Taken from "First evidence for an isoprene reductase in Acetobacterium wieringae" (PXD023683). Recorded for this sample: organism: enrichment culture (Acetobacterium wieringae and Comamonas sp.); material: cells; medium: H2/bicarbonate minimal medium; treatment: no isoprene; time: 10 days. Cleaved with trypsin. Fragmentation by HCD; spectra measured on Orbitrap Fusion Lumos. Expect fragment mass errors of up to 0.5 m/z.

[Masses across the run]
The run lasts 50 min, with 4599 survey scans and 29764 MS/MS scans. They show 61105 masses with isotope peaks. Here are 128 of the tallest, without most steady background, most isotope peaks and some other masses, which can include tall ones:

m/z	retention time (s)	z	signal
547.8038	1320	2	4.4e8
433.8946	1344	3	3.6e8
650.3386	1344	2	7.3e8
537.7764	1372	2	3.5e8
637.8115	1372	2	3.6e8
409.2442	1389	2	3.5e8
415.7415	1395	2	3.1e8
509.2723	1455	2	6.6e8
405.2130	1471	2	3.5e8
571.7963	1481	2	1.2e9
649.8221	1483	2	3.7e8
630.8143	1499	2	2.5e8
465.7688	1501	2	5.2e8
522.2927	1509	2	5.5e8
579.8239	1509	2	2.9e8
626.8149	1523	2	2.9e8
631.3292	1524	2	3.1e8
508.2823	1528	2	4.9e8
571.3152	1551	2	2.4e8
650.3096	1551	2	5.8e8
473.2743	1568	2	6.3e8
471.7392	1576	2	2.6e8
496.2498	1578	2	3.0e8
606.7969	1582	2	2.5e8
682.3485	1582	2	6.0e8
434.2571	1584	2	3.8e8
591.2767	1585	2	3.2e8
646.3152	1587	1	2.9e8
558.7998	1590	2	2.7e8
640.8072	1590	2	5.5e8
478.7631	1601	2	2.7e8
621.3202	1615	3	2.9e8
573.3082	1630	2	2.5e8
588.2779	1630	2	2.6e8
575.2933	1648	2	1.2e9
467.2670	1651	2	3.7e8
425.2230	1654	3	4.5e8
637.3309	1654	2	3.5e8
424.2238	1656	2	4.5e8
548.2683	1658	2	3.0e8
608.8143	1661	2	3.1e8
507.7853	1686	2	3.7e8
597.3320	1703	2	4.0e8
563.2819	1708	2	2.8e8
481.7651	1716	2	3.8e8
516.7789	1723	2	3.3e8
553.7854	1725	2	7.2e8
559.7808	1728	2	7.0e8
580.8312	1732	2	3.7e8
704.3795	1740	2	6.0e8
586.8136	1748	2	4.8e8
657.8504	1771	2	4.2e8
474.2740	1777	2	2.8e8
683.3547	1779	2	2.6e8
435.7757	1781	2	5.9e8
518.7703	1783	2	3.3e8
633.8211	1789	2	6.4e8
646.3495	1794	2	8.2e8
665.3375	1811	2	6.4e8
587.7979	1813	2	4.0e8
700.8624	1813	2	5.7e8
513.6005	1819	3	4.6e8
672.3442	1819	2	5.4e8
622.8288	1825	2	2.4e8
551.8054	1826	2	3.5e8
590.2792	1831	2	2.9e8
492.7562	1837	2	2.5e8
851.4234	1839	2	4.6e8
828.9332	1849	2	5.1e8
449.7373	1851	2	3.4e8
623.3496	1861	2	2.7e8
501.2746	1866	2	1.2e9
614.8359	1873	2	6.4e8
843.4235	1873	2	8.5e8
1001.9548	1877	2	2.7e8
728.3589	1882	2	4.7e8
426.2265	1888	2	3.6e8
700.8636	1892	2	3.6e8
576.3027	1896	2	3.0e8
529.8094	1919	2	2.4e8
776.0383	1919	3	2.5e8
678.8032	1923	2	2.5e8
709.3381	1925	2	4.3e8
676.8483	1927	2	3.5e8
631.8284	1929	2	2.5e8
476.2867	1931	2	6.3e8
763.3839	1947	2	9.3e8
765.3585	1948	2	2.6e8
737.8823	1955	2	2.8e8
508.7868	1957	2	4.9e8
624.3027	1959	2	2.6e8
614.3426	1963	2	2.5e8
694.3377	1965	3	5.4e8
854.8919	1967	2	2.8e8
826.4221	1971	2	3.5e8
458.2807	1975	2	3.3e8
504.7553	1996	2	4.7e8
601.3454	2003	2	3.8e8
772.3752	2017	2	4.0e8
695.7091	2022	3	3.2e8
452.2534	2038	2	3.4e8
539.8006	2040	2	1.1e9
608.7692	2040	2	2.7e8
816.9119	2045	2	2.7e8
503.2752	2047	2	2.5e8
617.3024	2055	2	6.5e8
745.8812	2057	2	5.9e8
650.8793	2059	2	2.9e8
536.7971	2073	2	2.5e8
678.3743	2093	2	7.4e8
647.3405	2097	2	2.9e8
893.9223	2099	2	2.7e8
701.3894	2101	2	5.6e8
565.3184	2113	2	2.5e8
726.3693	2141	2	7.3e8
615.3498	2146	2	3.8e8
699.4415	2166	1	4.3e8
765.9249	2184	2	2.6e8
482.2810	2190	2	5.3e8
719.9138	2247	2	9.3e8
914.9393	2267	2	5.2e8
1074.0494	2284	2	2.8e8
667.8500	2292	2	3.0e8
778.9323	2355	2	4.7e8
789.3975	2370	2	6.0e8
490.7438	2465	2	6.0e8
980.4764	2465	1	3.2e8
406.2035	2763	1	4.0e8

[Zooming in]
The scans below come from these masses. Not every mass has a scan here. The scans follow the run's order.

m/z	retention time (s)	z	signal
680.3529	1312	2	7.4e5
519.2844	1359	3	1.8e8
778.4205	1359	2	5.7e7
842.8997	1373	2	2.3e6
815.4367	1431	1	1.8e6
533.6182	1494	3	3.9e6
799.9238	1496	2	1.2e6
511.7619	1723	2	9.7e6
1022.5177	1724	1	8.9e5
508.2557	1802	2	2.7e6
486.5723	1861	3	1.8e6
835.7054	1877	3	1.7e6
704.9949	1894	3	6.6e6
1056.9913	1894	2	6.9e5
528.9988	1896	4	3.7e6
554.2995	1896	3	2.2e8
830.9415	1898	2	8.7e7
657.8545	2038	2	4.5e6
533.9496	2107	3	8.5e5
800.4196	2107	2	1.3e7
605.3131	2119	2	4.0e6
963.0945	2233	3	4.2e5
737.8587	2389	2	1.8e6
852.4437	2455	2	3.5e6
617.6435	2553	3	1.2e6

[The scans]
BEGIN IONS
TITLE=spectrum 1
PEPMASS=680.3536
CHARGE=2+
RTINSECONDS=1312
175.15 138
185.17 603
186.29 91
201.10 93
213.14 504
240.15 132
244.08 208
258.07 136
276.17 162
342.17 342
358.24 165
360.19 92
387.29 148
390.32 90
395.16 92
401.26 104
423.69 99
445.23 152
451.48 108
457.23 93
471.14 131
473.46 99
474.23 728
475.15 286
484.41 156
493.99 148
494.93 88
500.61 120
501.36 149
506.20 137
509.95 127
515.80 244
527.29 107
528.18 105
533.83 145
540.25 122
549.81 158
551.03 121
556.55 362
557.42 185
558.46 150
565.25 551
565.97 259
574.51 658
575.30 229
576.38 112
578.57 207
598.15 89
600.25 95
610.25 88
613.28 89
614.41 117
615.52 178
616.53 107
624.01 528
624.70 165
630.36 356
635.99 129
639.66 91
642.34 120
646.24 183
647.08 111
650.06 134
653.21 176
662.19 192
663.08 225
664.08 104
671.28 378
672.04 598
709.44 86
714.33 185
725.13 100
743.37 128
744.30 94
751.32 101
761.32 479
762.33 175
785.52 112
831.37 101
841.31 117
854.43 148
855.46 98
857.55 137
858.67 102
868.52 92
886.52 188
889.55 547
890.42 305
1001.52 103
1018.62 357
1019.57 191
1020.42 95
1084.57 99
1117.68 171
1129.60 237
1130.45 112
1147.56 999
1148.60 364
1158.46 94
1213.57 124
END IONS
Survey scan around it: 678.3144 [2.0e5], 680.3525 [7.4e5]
Candidate: IVEEKDATPTEK
Assignment confidence: 0.99
Fragment matches: a2 (185.17), b2 (213.14), y2 (276.17), b3 (342.17), y3-NH3 (360.19), y8++ (445.23), y4-NH3 (457.23), b4 (471.14), y4 (474.23), y4 iso1 (475.15), y9++ (509.95), y10++ (574.51), y5 (575.30), y5 iso1 (576.38), y11++ (624.01), y6 (646.24), p-H2O++ (671.28), b6 (714.33), y7-H2O (743.37), y7 (761.32), y7 iso1 (762.33), b8 (886.52), y8 (889.55), y8 iso1 (890.42), y9-NH3 (1001.52), y9 (1018.62), y9 iso1 (1019.57), b10 (1084.57), y10 (1147.56), y10 iso1 (1148.60), b11 (1213.57)

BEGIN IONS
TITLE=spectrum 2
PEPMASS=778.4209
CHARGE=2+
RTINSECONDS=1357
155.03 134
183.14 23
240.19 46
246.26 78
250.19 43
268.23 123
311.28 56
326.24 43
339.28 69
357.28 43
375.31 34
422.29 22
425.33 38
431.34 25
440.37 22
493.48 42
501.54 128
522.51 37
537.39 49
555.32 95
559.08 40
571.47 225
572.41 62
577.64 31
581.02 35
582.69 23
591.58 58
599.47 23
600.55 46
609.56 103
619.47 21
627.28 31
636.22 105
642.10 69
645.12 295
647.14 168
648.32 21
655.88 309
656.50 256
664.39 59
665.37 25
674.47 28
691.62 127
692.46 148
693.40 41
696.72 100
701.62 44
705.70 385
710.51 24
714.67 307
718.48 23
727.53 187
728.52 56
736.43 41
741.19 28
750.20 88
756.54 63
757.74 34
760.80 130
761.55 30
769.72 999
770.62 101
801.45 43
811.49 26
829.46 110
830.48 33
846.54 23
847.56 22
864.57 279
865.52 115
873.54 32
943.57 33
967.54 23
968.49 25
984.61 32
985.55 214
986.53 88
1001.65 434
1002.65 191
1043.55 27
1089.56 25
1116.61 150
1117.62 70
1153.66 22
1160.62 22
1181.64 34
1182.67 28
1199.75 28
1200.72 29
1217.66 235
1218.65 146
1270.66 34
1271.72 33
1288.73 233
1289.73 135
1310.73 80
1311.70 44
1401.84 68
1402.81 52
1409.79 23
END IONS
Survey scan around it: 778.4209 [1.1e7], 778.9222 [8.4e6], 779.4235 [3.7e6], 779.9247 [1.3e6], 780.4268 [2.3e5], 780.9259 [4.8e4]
Candidate: GPIATDHHRPVEVK
Assignment confidence: 0.99
Fragment matches: b2 (155.03), a3 (240.19), y2 (246.26), b3-H2O (250.19), b3 (268.23), a4 (311.28), b4 (339.28), y3-H2O (357.28), y3 (375.31), b5-H2O (422.29), b5 (440.37), y8++ (501.54), b6-H2O (537.39), b6 (555.32), y5 (571.47), y5 iso1 (572.41), y10++ (609.56), y11++ (645.12), b12++ (655.88), a7 (664.39), b7-H2O (674.47), b7 (692.46), b7 iso1 (693.40), b13++ (705.70), y6-NH3 (710.51), y6 (727.53), y6 iso1 (728.52), y13++ (750.20), p-H2O++ (769.72), a8 (801.45), b8-H2O (811.49), b8 (829.46), b8 iso1 (830.48), y7-H2O (846.54), y7 (864.57), y7 iso1 (865.52), b9-H2O (967.54), b9-NH3 (968.49), y8-NH3 (984.61), b9 (985.55), b9 iso1 (986.53), y8 (1001.65), y8 iso1 (1002.65), y9 (1116.61), y9 iso1 (1117.62), a11 (1153.66), b11 (1181.64), b11 iso1 (1182.67), y10-H2O (1199.75), y10-NH3 (1200.72), y10 (1217.66), y10 iso1 (1218.65), y11-H2O (1270.66), y11 (1288.73), y11 iso1 (1289.73), b12 (1310.73), b12 iso1 (1311.70), y12 (1401.84), y12 iso1 (1402.81), b13 (1409.79)

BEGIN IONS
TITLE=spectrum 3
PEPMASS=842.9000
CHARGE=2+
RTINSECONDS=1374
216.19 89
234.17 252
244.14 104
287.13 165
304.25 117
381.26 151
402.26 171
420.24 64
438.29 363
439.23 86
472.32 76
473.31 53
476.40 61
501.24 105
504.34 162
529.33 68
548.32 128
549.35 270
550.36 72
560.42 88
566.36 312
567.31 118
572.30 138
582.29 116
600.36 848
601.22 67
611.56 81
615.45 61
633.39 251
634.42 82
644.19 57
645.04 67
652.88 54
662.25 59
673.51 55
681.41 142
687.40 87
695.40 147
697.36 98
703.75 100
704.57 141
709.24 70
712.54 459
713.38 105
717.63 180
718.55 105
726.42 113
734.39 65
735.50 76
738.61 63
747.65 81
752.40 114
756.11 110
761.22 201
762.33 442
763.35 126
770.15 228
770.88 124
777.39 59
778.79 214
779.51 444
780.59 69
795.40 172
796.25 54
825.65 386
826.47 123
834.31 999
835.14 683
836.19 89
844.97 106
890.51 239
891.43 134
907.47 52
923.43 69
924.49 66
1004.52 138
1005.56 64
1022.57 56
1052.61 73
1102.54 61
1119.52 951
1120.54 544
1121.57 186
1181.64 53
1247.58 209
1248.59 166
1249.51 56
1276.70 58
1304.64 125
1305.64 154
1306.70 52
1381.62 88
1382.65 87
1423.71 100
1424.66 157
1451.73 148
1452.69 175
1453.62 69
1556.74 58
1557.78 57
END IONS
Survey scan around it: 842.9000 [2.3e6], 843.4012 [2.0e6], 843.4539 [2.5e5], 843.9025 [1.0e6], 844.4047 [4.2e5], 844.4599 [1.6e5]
Candidate: FRAEEEKNDQGFSK
Assignment confidence: 0.99
Fragment matches: y2-H2O (216.19), y2 (234.17), b2-NH3 (287.13), b2 (304.25), y3 (381.26), y4-H2O (420.24), y4 (438.29), y4 iso1 (439.23), a4 (476.40), b4 (504.34), y5-H2O (548.32), y5-NH3 (549.35), y5-NH3 iso1 (550.36), b9++ (560.42), y5 (566.36), y5 iso1 (567.31), b5 (633.39), b5 iso1 (634.42), b11++ (652.88), y6 (681.41), b12++ (726.42), a6 (734.39), b6 (762.33), b6 iso1 (763.35), y7-H2O (777.39), y7 (795.40), y7 iso1 (796.25), p-H2O++ (834.31), b7 (890.51), b7 iso1 (891.43), y8 (923.43), b8 (1004.52), b8 iso1 (1005.56), y9 (1052.61), b9-NH3 (1102.54), b9 (1119.52), b9 iso1 (1120.54), y10 (1181.64), b10 (1247.58), b10 iso1 (1248.59), a11 (1276.70), b11 (1304.64), y12 (1381.62), y12 iso1 (1382.65), a12 (1423.71), b12 (1451.73)

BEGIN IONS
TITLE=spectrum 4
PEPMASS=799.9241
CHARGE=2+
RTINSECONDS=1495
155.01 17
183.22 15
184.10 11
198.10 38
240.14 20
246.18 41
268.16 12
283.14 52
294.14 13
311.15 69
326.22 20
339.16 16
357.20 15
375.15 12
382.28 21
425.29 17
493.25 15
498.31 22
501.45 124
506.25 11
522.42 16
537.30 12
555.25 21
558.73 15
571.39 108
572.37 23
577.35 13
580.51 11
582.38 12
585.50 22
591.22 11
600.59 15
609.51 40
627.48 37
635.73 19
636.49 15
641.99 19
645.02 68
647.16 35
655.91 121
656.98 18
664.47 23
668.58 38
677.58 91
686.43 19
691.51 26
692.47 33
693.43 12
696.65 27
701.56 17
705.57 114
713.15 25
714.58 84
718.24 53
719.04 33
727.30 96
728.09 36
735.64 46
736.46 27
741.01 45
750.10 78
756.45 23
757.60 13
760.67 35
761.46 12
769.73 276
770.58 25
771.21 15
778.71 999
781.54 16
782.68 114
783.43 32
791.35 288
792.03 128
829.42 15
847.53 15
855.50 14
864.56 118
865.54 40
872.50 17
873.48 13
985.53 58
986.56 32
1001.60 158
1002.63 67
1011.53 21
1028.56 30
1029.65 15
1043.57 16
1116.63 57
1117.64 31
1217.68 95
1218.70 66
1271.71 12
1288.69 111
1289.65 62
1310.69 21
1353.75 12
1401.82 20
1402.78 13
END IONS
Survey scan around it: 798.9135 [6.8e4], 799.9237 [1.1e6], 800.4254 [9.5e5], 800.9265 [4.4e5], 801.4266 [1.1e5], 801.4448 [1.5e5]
Against scan 2, this peptide measures about 43.01 Da heavier. The peaks in common include that scan's y8++, y9, y10, y10++, y11, y11++, y12 and y13++. Moved by the same mass, divided by the ion's charge: that scan's b2 to 198.10, b3 to 311.15, b4 to 382.28, b9 to 1028.56, b12++ to 677.58.
Candidate: [Carbamyl]-GPIATDHHRPVEVK
Assignment confidence: 0.85
Fragment matches: b2 (198.10), y2 (246.18), a3 (283.14), b3 (311.15), b4 (382.28), y8++ (501.45), y5 (571.39), y5 iso1 (572.37), y10++ (609.51), y11++ (645.02), b12++ (677.58), y6 or b13++ (727.30), y13++ (750.10), y7 (864.56), y7 iso1 (865.54), y8 (1001.60), y8 iso1 (1002.63), b9-NH3 (1011.53), b9 (1028.56), b9 iso1 (1029.65), y9 (1116.63), y9 iso1 (1117.64), y10 (1217.68), y10 iso1 (1218.70), y11 (1288.69), y11 iso1 (1289.65), y12 (1401.82), y12 iso1 (1402.78)

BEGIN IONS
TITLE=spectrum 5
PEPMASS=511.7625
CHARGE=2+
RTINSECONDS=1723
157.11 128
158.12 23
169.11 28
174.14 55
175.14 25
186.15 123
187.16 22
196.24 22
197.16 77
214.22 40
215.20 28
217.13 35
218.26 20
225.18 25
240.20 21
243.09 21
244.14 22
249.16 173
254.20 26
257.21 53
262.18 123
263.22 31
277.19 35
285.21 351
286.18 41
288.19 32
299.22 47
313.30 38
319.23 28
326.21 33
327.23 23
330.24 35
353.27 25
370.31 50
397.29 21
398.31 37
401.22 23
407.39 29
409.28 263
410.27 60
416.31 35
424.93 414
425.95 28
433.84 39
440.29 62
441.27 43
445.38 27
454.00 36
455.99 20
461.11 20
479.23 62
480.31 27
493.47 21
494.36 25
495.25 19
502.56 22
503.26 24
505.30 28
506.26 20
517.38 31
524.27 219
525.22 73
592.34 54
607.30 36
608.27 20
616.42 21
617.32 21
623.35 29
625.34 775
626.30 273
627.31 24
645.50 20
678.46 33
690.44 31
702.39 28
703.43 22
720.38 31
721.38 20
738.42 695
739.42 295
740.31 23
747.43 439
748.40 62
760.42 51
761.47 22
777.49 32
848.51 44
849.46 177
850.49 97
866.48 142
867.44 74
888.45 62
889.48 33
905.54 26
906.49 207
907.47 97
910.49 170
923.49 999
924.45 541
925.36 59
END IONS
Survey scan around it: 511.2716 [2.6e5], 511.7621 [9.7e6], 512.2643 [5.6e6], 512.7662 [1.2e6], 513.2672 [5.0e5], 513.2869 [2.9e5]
Candidate: VGQITDFDK
Assignment confidence: 0.99
Fragment matches: b2 (157.11), y2-H2O (244.14), a3 (257.21), y2 (262.18), b3 (285.21), b4 (398.31), y3 (409.28), y3 iso1 (410.27), y7-H2O++ (424.93), y4 (524.27), y4 iso1 (525.22), y5-H2O (607.30), y5 (625.34), y5 iso1 (626.30), y6-H2O (720.38), y6 (738.42), y6 iso1 (739.42), y7-NH3 (849.46), y7-NH3 iso1 (850.49), y7 (866.48), y7 iso1 (867.44), y8-NH3 (906.49), y8-NH3 iso1 (907.47), y8 (923.49), y8 iso1 (924.45)

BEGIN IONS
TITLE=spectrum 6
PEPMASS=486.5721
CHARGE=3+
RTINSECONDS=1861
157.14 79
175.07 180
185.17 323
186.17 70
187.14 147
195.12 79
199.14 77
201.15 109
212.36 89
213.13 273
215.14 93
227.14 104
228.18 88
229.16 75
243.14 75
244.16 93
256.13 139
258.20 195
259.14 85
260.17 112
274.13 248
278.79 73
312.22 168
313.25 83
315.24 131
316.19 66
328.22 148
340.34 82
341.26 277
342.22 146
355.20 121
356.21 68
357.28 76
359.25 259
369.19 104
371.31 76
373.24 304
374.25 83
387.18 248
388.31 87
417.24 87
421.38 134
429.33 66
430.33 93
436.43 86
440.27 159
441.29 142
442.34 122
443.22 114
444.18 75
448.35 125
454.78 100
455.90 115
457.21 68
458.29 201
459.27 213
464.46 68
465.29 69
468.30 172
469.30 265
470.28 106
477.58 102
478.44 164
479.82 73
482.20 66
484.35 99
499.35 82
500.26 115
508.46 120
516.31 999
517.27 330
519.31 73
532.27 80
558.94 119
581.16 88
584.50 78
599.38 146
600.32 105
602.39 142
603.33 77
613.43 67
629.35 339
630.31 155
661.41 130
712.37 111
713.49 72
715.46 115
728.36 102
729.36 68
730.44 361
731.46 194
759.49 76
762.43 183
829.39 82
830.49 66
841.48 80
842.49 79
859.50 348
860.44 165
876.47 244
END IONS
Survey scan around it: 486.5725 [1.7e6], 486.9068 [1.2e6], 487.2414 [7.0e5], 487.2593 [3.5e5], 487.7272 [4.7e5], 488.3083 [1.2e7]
Candidate: DPETGVETLGFHR
Assignment confidence: 0.99
Fragment matches: y1 (175.07), a2 (185.17), b2-H2O (195.12), b2 (213.13), y2 (312.22), y10+++ (373.24), y7++ (430.33), y3 (459.27), y8++ (479.82), b5-H2O (482.20), b5 or b10++ (500.26), y9++ (508.46), y4 (516.31), y4 iso1 (517.27), y10++ (558.94), b6 (599.38), y5 (629.35), y5 iso1 (630.31), b7 (728.36), y6 (730.44), y6 iso1 (731.46), b8 (829.39), y7 (859.50), y7 iso1 (860.44)

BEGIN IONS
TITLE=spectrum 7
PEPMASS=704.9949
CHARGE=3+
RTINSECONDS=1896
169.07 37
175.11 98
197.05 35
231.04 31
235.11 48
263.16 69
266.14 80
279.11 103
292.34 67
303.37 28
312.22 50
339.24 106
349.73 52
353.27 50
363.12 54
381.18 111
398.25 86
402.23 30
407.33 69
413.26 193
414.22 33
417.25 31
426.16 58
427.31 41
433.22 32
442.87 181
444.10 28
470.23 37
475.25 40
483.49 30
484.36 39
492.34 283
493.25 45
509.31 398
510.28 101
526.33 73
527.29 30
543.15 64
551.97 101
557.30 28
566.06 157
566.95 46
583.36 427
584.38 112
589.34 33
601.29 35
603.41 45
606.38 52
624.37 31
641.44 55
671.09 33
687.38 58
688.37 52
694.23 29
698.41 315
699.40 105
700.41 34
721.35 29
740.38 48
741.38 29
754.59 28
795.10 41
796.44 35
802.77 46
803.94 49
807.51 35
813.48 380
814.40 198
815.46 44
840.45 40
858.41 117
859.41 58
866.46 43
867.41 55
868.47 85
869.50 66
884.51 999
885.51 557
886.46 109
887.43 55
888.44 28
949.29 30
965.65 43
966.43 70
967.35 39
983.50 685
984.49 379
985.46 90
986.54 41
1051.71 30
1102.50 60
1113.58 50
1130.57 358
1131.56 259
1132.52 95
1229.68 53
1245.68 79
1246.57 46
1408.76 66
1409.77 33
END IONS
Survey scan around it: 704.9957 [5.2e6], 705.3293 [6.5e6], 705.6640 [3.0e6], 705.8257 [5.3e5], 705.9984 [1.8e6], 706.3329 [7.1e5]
Candidate: NEHQPVYDFVADDGITHR
Assignment confidence: 0.99
Fragment matches: y1 (175.11), y2 (312.22), y6++ (349.73), b3 (381.18), y3 (413.26), y3 iso1 (414.22), y8++ (442.87), y9++ or b8++ (492.34), b4 (509.31), b4 iso1 (510.28), y4 (526.33), y4 iso1 (527.29), y10++ or b9++ (566.06), y5 (583.36), y5 iso1 (584.38), b6-H2O (687.38), y6 (698.41), y6 iso1 (699.40), y13++ (754.59), y7-NH3 (796.44), y7 (813.48), y7 iso1 (814.40), y8-H2O (866.46), b7 (868.47), y8 (884.51), y8 iso1 (885.51), y9 or b8 (983.50), y10 or b9 (1130.57), b10 (1229.68), y11 (1245.68), y11 iso1 (1246.57), y12 (1408.76), y12 iso1 (1409.77)

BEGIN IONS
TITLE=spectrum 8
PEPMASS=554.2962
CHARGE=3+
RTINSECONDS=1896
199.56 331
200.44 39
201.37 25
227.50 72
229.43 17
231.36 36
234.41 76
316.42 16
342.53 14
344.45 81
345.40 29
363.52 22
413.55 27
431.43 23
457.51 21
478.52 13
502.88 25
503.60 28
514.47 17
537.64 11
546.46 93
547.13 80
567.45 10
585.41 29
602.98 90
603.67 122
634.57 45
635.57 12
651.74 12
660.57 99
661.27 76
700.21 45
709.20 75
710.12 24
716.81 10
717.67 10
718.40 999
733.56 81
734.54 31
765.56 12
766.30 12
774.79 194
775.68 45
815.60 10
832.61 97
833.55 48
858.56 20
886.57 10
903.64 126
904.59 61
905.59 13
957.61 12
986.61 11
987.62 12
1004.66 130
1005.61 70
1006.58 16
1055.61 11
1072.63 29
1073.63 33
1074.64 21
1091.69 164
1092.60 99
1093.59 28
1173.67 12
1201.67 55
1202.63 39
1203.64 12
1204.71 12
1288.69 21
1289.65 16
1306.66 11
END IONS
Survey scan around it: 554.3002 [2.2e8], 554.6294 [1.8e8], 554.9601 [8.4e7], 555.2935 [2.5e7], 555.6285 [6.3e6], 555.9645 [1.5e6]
Candidate: LIDDLSTAVVRDESK
Assignment confidence: 0.99
Fragment matches: a2 (199.56), y2 (234.41), b4 (457.51), y9++ (502.88), y10++ (546.46), y11++ (602.98), y5 (634.57), y5 iso1 (635.57), y12++ (660.57), y6 (733.56), y6 iso1 (734.54), y14++ (774.79), y7 (832.61), y7 iso1 (833.55), y8 (903.64), y8 iso1 (904.59), y9 (1004.66), y9 iso1 (1005.61), y10 (1091.69), y10 iso1 (1092.60)

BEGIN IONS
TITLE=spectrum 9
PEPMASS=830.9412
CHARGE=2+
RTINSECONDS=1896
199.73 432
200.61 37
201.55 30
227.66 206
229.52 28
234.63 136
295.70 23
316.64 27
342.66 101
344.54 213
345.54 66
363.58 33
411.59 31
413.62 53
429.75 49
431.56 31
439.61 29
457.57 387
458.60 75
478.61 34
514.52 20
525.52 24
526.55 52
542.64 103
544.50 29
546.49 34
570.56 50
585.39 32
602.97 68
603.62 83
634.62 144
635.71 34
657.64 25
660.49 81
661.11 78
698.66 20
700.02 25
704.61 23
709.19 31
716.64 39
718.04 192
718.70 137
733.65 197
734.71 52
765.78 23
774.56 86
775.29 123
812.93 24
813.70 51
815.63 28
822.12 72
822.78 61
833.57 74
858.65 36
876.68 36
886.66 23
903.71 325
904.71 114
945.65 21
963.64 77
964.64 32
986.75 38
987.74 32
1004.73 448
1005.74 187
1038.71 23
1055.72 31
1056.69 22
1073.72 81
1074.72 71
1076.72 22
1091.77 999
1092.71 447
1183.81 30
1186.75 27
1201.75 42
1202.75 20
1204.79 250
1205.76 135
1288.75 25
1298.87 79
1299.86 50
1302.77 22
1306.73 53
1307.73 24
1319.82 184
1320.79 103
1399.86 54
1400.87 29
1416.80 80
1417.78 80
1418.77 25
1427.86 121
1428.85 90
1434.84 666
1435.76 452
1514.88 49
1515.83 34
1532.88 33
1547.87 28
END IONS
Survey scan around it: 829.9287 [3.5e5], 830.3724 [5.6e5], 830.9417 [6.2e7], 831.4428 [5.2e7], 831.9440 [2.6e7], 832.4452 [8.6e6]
Same neutral mass as scan 8, at another charge and at about the same time. Recurring here: that scan's y2, y5, y6, y8, y9, y10, y12++ and y14++.
Candidate: LIDDLSTAVVRDESK
Assignment confidence: 0.99
Fragment matches: b2 (227.66), y2 (234.63), b3 (342.66), y3 (363.58), b4 (457.57), b4 iso1 (458.60), y4 (478.61), a5 (542.64), b5 (570.56), y5 (634.62), y5 iso1 (635.71), b6 (657.64), y12++ (660.49), y6-NH3 (716.64), y13++ (718.04), y6 (733.65), y6 iso1 (734.71), y14++ (774.56), y7-NH3 (815.63), y8-NH3 (886.66), y8 (903.71), y8 iso1 (904.71), y9-H2O (986.75), y9 (1004.73), y9 iso1 (1005.74), y10-H2O (1073.72), y10 (1091.77), y10 iso1 (1092.71), b11 (1183.81), y11-H2O (1186.75), y11 (1204.79), y11 iso1 (1205.76), b12 (1298.87), b12 iso1 (1299.86), y12-NH3 (1302.77), y12 (1319.82), y12 iso1 (1320.79), y13-NH3 (1417.78), y13-NH3 iso1 (1418.77), b13 (1427.86), b13 iso1 (1428.85), y13 (1434.84), y13 iso1 (1435.76), b14 (1514.88), b14 iso1 (1515.83), y14 (1547.87)

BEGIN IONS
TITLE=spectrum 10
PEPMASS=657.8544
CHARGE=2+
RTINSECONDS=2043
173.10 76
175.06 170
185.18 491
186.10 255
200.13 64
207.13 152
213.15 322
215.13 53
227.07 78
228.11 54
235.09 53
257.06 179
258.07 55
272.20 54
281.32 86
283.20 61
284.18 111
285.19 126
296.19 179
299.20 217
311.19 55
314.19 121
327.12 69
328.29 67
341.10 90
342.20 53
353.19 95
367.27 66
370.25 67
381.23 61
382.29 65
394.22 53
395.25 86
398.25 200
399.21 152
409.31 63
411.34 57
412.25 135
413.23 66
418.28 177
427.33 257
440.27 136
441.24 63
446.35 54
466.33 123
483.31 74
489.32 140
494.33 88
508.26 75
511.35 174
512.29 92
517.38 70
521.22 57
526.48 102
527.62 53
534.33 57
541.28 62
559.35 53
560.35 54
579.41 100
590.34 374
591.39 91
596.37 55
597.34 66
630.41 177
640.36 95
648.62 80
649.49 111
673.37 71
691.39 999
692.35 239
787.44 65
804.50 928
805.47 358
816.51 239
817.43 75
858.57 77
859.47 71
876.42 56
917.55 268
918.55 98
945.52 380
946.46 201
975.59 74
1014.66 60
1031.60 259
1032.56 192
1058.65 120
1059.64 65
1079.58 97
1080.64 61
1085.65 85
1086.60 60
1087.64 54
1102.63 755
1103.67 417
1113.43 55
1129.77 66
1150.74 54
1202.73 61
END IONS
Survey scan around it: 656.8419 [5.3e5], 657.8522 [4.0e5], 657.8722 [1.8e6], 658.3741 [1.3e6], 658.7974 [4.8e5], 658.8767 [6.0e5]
Candidate: ANAIESVLVENR
Assignment confidence: 0.90
Fragment matches: y1 (175.06), b2 (186.10), b3 (257.06), y2-NH3 (272.20), b4-NH3 (353.19), b4 (370.25), y3 (418.28), y4 (517.38), y5 (630.41), y7 (816.51), y7 iso1 (817.43), y8 (945.52), y8 iso1 (946.46), y9 (1058.65), y9 iso1 (1059.64), y10 (1129.77)

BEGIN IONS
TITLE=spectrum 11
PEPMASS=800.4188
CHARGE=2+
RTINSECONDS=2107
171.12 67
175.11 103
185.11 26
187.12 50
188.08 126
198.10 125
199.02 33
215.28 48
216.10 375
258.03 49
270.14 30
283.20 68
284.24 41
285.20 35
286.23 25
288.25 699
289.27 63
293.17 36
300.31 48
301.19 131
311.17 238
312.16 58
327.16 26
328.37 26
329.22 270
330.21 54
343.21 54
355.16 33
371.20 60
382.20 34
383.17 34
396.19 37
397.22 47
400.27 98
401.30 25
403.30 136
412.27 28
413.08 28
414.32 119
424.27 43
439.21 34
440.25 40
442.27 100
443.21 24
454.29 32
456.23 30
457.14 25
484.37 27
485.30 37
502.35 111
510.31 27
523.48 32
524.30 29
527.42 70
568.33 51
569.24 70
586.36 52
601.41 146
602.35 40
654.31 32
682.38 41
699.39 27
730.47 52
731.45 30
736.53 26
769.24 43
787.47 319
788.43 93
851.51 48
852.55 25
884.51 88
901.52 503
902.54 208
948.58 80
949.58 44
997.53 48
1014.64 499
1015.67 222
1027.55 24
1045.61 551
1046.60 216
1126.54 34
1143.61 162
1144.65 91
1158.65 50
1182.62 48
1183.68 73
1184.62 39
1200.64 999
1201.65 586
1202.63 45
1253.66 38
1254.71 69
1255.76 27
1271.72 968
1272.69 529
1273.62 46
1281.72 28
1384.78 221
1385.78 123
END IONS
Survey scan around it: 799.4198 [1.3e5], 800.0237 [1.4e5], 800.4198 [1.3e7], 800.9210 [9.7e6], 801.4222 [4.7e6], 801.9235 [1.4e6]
Candidate: NTLAGELNGEVVDIR
Assignment confidence: 0.99
Fragment matches: y1 (175.11), a2 (188.08), b2-H2O (198.10), b2 (216.10), y2 (288.25), a3 (301.19), b3-H2O (311.17), b3 (329.22), b4-H2O (382.20), b4 (400.27), b4 iso1 (401.30), y3 (403.30), b5-H2O (439.21), b5-NH3 (440.25), y8-H2O++ (442.27), y4-H2O (484.37), y4-NH3 (485.30), y4 (502.35), b6-H2O (568.33), b6-NH3 (569.24), b6 (586.36), y5 (601.41), y5 iso1 (602.35), b7-NH3 (682.38), b7 (699.39), y6 (730.47), y6 iso1 (731.45), y7 (787.47), y7 iso1 (788.43), y8-NH3 (884.51), y8 (901.52), y8 iso1 (902.54), y9-NH3 (997.53), y9 (1014.64), y9 iso1 (1015.67), y10 (1143.61), y10 iso1 (1144.65), y11-H2O (1182.62), y11-NH3 (1183.68), y11-NH3 iso1 (1184.62), y11 (1200.64), y11 iso1 (1201.65), y12-H2O (1253.66), y12-NH3 (1254.71), y12-NH3 iso1 (1255.76), y12 (1271.72), y12 iso1 (1272.69), y13 (1384.78), y13 iso1 (1385.78)

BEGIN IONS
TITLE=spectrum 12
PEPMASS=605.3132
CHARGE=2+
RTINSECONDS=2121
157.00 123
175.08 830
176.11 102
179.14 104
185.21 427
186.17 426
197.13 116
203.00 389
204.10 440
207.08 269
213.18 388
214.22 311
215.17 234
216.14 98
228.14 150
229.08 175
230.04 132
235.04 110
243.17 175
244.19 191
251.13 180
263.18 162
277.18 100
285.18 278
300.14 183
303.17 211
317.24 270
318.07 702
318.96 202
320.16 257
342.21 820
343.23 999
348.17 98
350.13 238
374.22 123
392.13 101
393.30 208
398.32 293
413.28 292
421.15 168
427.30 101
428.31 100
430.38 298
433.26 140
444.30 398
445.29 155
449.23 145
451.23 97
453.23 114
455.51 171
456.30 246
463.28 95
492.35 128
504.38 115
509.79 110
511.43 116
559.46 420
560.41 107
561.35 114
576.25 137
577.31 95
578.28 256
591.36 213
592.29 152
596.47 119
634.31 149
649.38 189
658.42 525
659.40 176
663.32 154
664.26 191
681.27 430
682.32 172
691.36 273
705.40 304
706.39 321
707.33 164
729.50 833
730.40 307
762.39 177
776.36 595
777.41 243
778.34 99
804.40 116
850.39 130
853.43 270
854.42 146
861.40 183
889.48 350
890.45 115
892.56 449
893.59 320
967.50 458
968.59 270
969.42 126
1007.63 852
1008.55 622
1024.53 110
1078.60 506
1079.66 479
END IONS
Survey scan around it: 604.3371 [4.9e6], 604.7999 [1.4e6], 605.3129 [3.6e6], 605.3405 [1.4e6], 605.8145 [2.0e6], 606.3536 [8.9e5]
Candidate: MADYAVELIGK
Assignment confidence: 0.99
Fragment matches: a2 (175.08), b2 (203.00), y2 (204.10), b3-H2O or y3-NH3 (300.14), y3 (317.24), b3 (318.07), y4-NH3 (413.28), y4 (430.38), a4 (453.23), b4-H2O (463.28), y5 (559.46), y5 iso1 (560.41), p-H2O++ (596.47), y6 (658.42), y6 iso1 (659.40), y7 (729.50), y7 iso1 (730.40), b7-H2O (762.39), y8 (892.56), y8 iso1 (893.59), y9 (1007.63), y9 iso1 (1008.55), y10 (1078.60)

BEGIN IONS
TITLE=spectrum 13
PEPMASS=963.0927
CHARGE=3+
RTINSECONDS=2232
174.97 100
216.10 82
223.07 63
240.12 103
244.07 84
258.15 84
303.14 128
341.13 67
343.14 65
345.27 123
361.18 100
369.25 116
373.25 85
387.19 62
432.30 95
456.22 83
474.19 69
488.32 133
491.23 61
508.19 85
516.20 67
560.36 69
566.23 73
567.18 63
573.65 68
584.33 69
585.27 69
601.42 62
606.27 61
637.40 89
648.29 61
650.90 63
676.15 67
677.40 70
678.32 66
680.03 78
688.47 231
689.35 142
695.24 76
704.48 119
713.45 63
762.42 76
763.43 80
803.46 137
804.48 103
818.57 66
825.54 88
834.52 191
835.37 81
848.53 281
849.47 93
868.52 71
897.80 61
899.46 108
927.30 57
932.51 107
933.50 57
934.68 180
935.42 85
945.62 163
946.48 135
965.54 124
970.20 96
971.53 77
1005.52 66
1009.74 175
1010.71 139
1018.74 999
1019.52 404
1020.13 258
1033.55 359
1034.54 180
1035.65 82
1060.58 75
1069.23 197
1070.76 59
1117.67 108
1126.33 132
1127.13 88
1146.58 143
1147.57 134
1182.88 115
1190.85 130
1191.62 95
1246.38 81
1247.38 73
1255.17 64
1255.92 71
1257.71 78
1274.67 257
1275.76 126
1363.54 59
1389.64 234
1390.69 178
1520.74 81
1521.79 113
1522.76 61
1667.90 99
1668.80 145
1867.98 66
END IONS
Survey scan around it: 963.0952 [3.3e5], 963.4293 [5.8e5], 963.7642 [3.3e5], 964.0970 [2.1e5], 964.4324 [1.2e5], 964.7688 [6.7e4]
Candidate: YSQEENTPAAEFMDQLTEDQKEQR
Assignment confidence: 0.99
Fragment matches: a2 (223.07), y2 (303.14), b3-H2O (361.18), y3 (432.30), b4-NH3 (491.23), b4 (508.19), y4 (560.36), b5 (637.40), y5 (688.47), y6 (803.46), y13-H2O++ (825.54), y13++ (834.52), y7 (932.51), y7 iso1 (933.50), y15++ (934.68), y16++ (970.20), y17-H2O++ (1009.74), y17++ (1018.74), y8 (1033.55), y8 iso1 (1034.54), y18++ (1069.23), y19++ (1126.33), y9 (1146.58), y20++ (1190.85), y21++ (1255.17), y10-NH3 (1257.71), y10 (1274.67), y10 iso1 (1275.76), y11 (1389.64), y11 iso1 (1390.69), y12 (1520.74), y13 (1667.90), y15 (1867.98)

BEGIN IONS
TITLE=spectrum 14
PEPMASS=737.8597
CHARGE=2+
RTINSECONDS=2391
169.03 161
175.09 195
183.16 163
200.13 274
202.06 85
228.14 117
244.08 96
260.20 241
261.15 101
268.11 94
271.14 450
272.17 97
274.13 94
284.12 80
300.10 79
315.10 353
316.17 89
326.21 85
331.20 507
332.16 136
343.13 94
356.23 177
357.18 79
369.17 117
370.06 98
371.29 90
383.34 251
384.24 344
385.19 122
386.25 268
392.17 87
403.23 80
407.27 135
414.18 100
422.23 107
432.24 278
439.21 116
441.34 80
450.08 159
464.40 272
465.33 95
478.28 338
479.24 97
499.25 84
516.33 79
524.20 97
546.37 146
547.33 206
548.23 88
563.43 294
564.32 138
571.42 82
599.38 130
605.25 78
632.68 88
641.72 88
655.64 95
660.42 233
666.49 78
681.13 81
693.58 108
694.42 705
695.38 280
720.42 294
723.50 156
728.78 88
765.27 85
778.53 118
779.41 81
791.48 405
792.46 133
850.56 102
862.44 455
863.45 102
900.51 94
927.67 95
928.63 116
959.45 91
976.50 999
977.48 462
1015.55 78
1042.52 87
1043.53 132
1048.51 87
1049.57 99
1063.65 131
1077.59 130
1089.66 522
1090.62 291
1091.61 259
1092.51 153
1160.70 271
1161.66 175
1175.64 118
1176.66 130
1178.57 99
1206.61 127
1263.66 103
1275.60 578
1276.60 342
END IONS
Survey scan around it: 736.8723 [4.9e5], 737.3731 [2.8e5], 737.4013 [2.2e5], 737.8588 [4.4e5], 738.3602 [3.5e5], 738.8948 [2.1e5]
Candidate: AQDAINAMIDAWR
Assignment confidence: 0.99
Fragment matches: y1 (175.09), b2-NH3 (183.16), b2 (200.13), b3 (315.10), b4-NH3 (369.17), b4 (386.25), y3 (432.24), b5 (499.25), y4 (547.33), y4 iso1 (548.23), y5 (660.42), b7-H2O (666.49), p-H2O++ (728.78), y6 (791.48), y6 iso1 (792.46), y7 (862.44), y7 iso1 (863.45), y8-NH3 (959.45), y8 (976.50), y8 iso1 (977.48), a10 (1015.55), b10 (1043.53), y9 (1089.66), y9 iso1 (1090.62), y10 (1160.70), y10 iso1 (1161.66), y11 (1275.60), y11 iso1 (1276.60)

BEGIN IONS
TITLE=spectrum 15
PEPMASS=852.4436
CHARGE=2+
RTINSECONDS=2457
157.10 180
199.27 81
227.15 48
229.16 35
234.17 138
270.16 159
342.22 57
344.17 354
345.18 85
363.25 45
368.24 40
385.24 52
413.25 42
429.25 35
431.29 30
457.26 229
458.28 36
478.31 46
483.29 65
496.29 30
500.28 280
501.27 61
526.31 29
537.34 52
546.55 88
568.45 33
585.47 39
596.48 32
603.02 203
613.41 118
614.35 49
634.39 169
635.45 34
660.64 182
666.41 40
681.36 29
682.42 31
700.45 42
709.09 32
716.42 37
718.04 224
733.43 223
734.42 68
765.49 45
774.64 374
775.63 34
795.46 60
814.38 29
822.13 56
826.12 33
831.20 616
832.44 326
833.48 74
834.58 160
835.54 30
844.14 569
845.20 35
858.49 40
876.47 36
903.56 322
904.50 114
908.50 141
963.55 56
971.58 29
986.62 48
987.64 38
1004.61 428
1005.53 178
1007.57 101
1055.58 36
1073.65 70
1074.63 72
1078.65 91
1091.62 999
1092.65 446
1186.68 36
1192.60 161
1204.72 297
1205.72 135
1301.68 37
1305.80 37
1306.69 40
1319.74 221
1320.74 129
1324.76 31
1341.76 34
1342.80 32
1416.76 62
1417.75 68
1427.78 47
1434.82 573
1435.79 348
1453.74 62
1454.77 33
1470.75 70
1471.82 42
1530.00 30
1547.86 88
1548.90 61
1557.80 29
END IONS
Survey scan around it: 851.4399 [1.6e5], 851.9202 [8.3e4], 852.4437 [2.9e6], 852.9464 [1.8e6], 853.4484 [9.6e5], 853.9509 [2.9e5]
Compared with scan 9, the neutral mass is about 43.00 Da heavier. Recurring here: that scan's y10, y11, y12, y12++, y13, y13++, y14 and y14++. Moved by the same mass: that scan's b3 to 385.24, b4 to 500.28, b5 to 613.41, b6 to 700.45, b12 to 1341.76.
Candidate: [Carbamyl]-LIDDLSTAVVRDESK
Assignment confidence: 0.60
Fragment matches: b1 (157.10), y2 (234.17), b2 (270.16), y3 (363.25), b3 (385.24), y4 (478.31), b4 (500.28), b4 iso1 (501.27), y10++ (546.55), a5 (585.47), y11++ (603.02), b5 (613.41), b5 iso1 (614.35), y5 (634.39), y5 iso1 (635.45), y12++ (660.64), b6-H2O (682.42), b6 (700.45), y6-NH3 (716.42), y13++ (718.04), y6 (733.43), y6 iso1 (734.42), y14++ (774.64), y8 (903.56), y8 iso1 (904.50), b9 (971.58), y9-H2O (986.62), y9 (1004.61), y9 iso1 (1005.53), y10-H2O (1073.65), y10-NH3 (1074.63), y10 (1091.62), y10 iso1 (1092.65), y11-H2O (1186.68), y11 (1204.72), y11 iso1 (1205.72), y12-H2O (1301.68), y12 (1319.74), y12 iso1 (1320.74), b12-NH3 (1324.76), b12 (1341.76), b12 iso1 (1342.80), y13-H2O (1416.76), y13-NH3 (1417.75), y13 (1434.82), y13 iso1 (1435.79), b13-NH3 (1453.74), b13-NH3 iso1 (1454.77), b13 (1470.75), b13 iso1 (1471.82), y14 (1547.86), y14 iso1 (1548.90), b14 (1557.80)

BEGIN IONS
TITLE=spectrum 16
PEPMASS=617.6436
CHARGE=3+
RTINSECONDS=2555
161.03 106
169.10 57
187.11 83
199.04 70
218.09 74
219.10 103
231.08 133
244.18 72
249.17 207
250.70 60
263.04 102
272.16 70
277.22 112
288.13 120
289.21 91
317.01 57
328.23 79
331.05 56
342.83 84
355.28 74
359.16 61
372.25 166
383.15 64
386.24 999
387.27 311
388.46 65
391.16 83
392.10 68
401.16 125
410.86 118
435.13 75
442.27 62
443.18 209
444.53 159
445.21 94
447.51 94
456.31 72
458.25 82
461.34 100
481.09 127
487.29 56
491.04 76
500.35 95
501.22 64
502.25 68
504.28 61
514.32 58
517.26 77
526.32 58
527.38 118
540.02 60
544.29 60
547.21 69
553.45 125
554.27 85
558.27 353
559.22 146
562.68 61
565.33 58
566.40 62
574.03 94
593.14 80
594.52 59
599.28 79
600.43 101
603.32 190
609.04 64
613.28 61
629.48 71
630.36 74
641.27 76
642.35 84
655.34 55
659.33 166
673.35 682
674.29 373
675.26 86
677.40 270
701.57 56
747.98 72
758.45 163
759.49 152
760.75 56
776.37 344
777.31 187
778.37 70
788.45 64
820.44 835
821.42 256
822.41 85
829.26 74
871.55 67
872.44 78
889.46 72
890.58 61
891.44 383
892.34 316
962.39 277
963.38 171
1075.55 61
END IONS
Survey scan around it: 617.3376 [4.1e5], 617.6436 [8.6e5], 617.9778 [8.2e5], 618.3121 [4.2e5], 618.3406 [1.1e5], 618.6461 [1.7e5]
Candidate: EFLATDVIAAFDGDPAAK
Assignment confidence: 0.99
Fragment matches: y2 (218.09), a2 (249.17), y3-NH3 (272.16), b2 (277.22), y3 (289.21), b3-H2O (372.25), y4 (386.24), y4 iso1 (387.27), y8++ (410.86), b4-H2O (443.18), b4 (461.34), b5-H2O (544.29), y6 (558.27), y6 iso1 (559.22), y7-H2O (655.34), b6-H2O (659.33), y7 (673.35), y7 iso1 (674.29), b6 (677.40), b7-H2O (758.45), b7 (776.37), b7 iso1 (777.31), y8 (820.44), y8 iso1 (821.42), b8-H2O (871.55), b8 (889.46), y9 (891.44), y10 (962.39), y10 iso1 (963.38), y11 (1075.55)

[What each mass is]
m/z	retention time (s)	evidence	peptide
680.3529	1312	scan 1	IVEEKDATPTEK
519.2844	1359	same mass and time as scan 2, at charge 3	GPIATDHHRPVEVK
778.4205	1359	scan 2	GPIATDHHRPVEVK
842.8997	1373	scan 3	FRAEEEKNDQGFSK
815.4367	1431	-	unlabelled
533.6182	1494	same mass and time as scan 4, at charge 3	[Carbamyl]-GPIATDHHRPVEVK
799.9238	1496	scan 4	[Carbamyl]-GPIATDHHRPVEVK
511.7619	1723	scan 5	VGQITDFDK
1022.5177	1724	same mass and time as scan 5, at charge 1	VGQITDFDK
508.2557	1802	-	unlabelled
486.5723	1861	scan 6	DPETGVETLGFHR
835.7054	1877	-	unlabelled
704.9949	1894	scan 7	NEHQPVYDFVADDGITHR
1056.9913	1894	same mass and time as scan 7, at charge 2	NEHQPVYDFVADDGITHR
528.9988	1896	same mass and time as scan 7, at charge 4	NEHQPVYDFVADDGITHR
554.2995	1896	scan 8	LIDDLSTAVVRDESK
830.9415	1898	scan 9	LIDDLSTAVVRDESK
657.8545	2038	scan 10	ANAIESVLVENR
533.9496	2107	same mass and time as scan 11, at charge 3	NTLAGELNGEVVDIR
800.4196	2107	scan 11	NTLAGELNGEVVDIR
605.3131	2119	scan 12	MADYAVELIGK
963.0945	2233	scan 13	YSQEENTPAAEFMDQLTEDQKEQR
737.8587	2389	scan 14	AQDAINAMIDAWR
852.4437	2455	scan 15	[Carbamyl]-LIDDLSTAVVRDESK (uncertain)
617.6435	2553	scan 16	EFLATDVIAAFDGDPAAK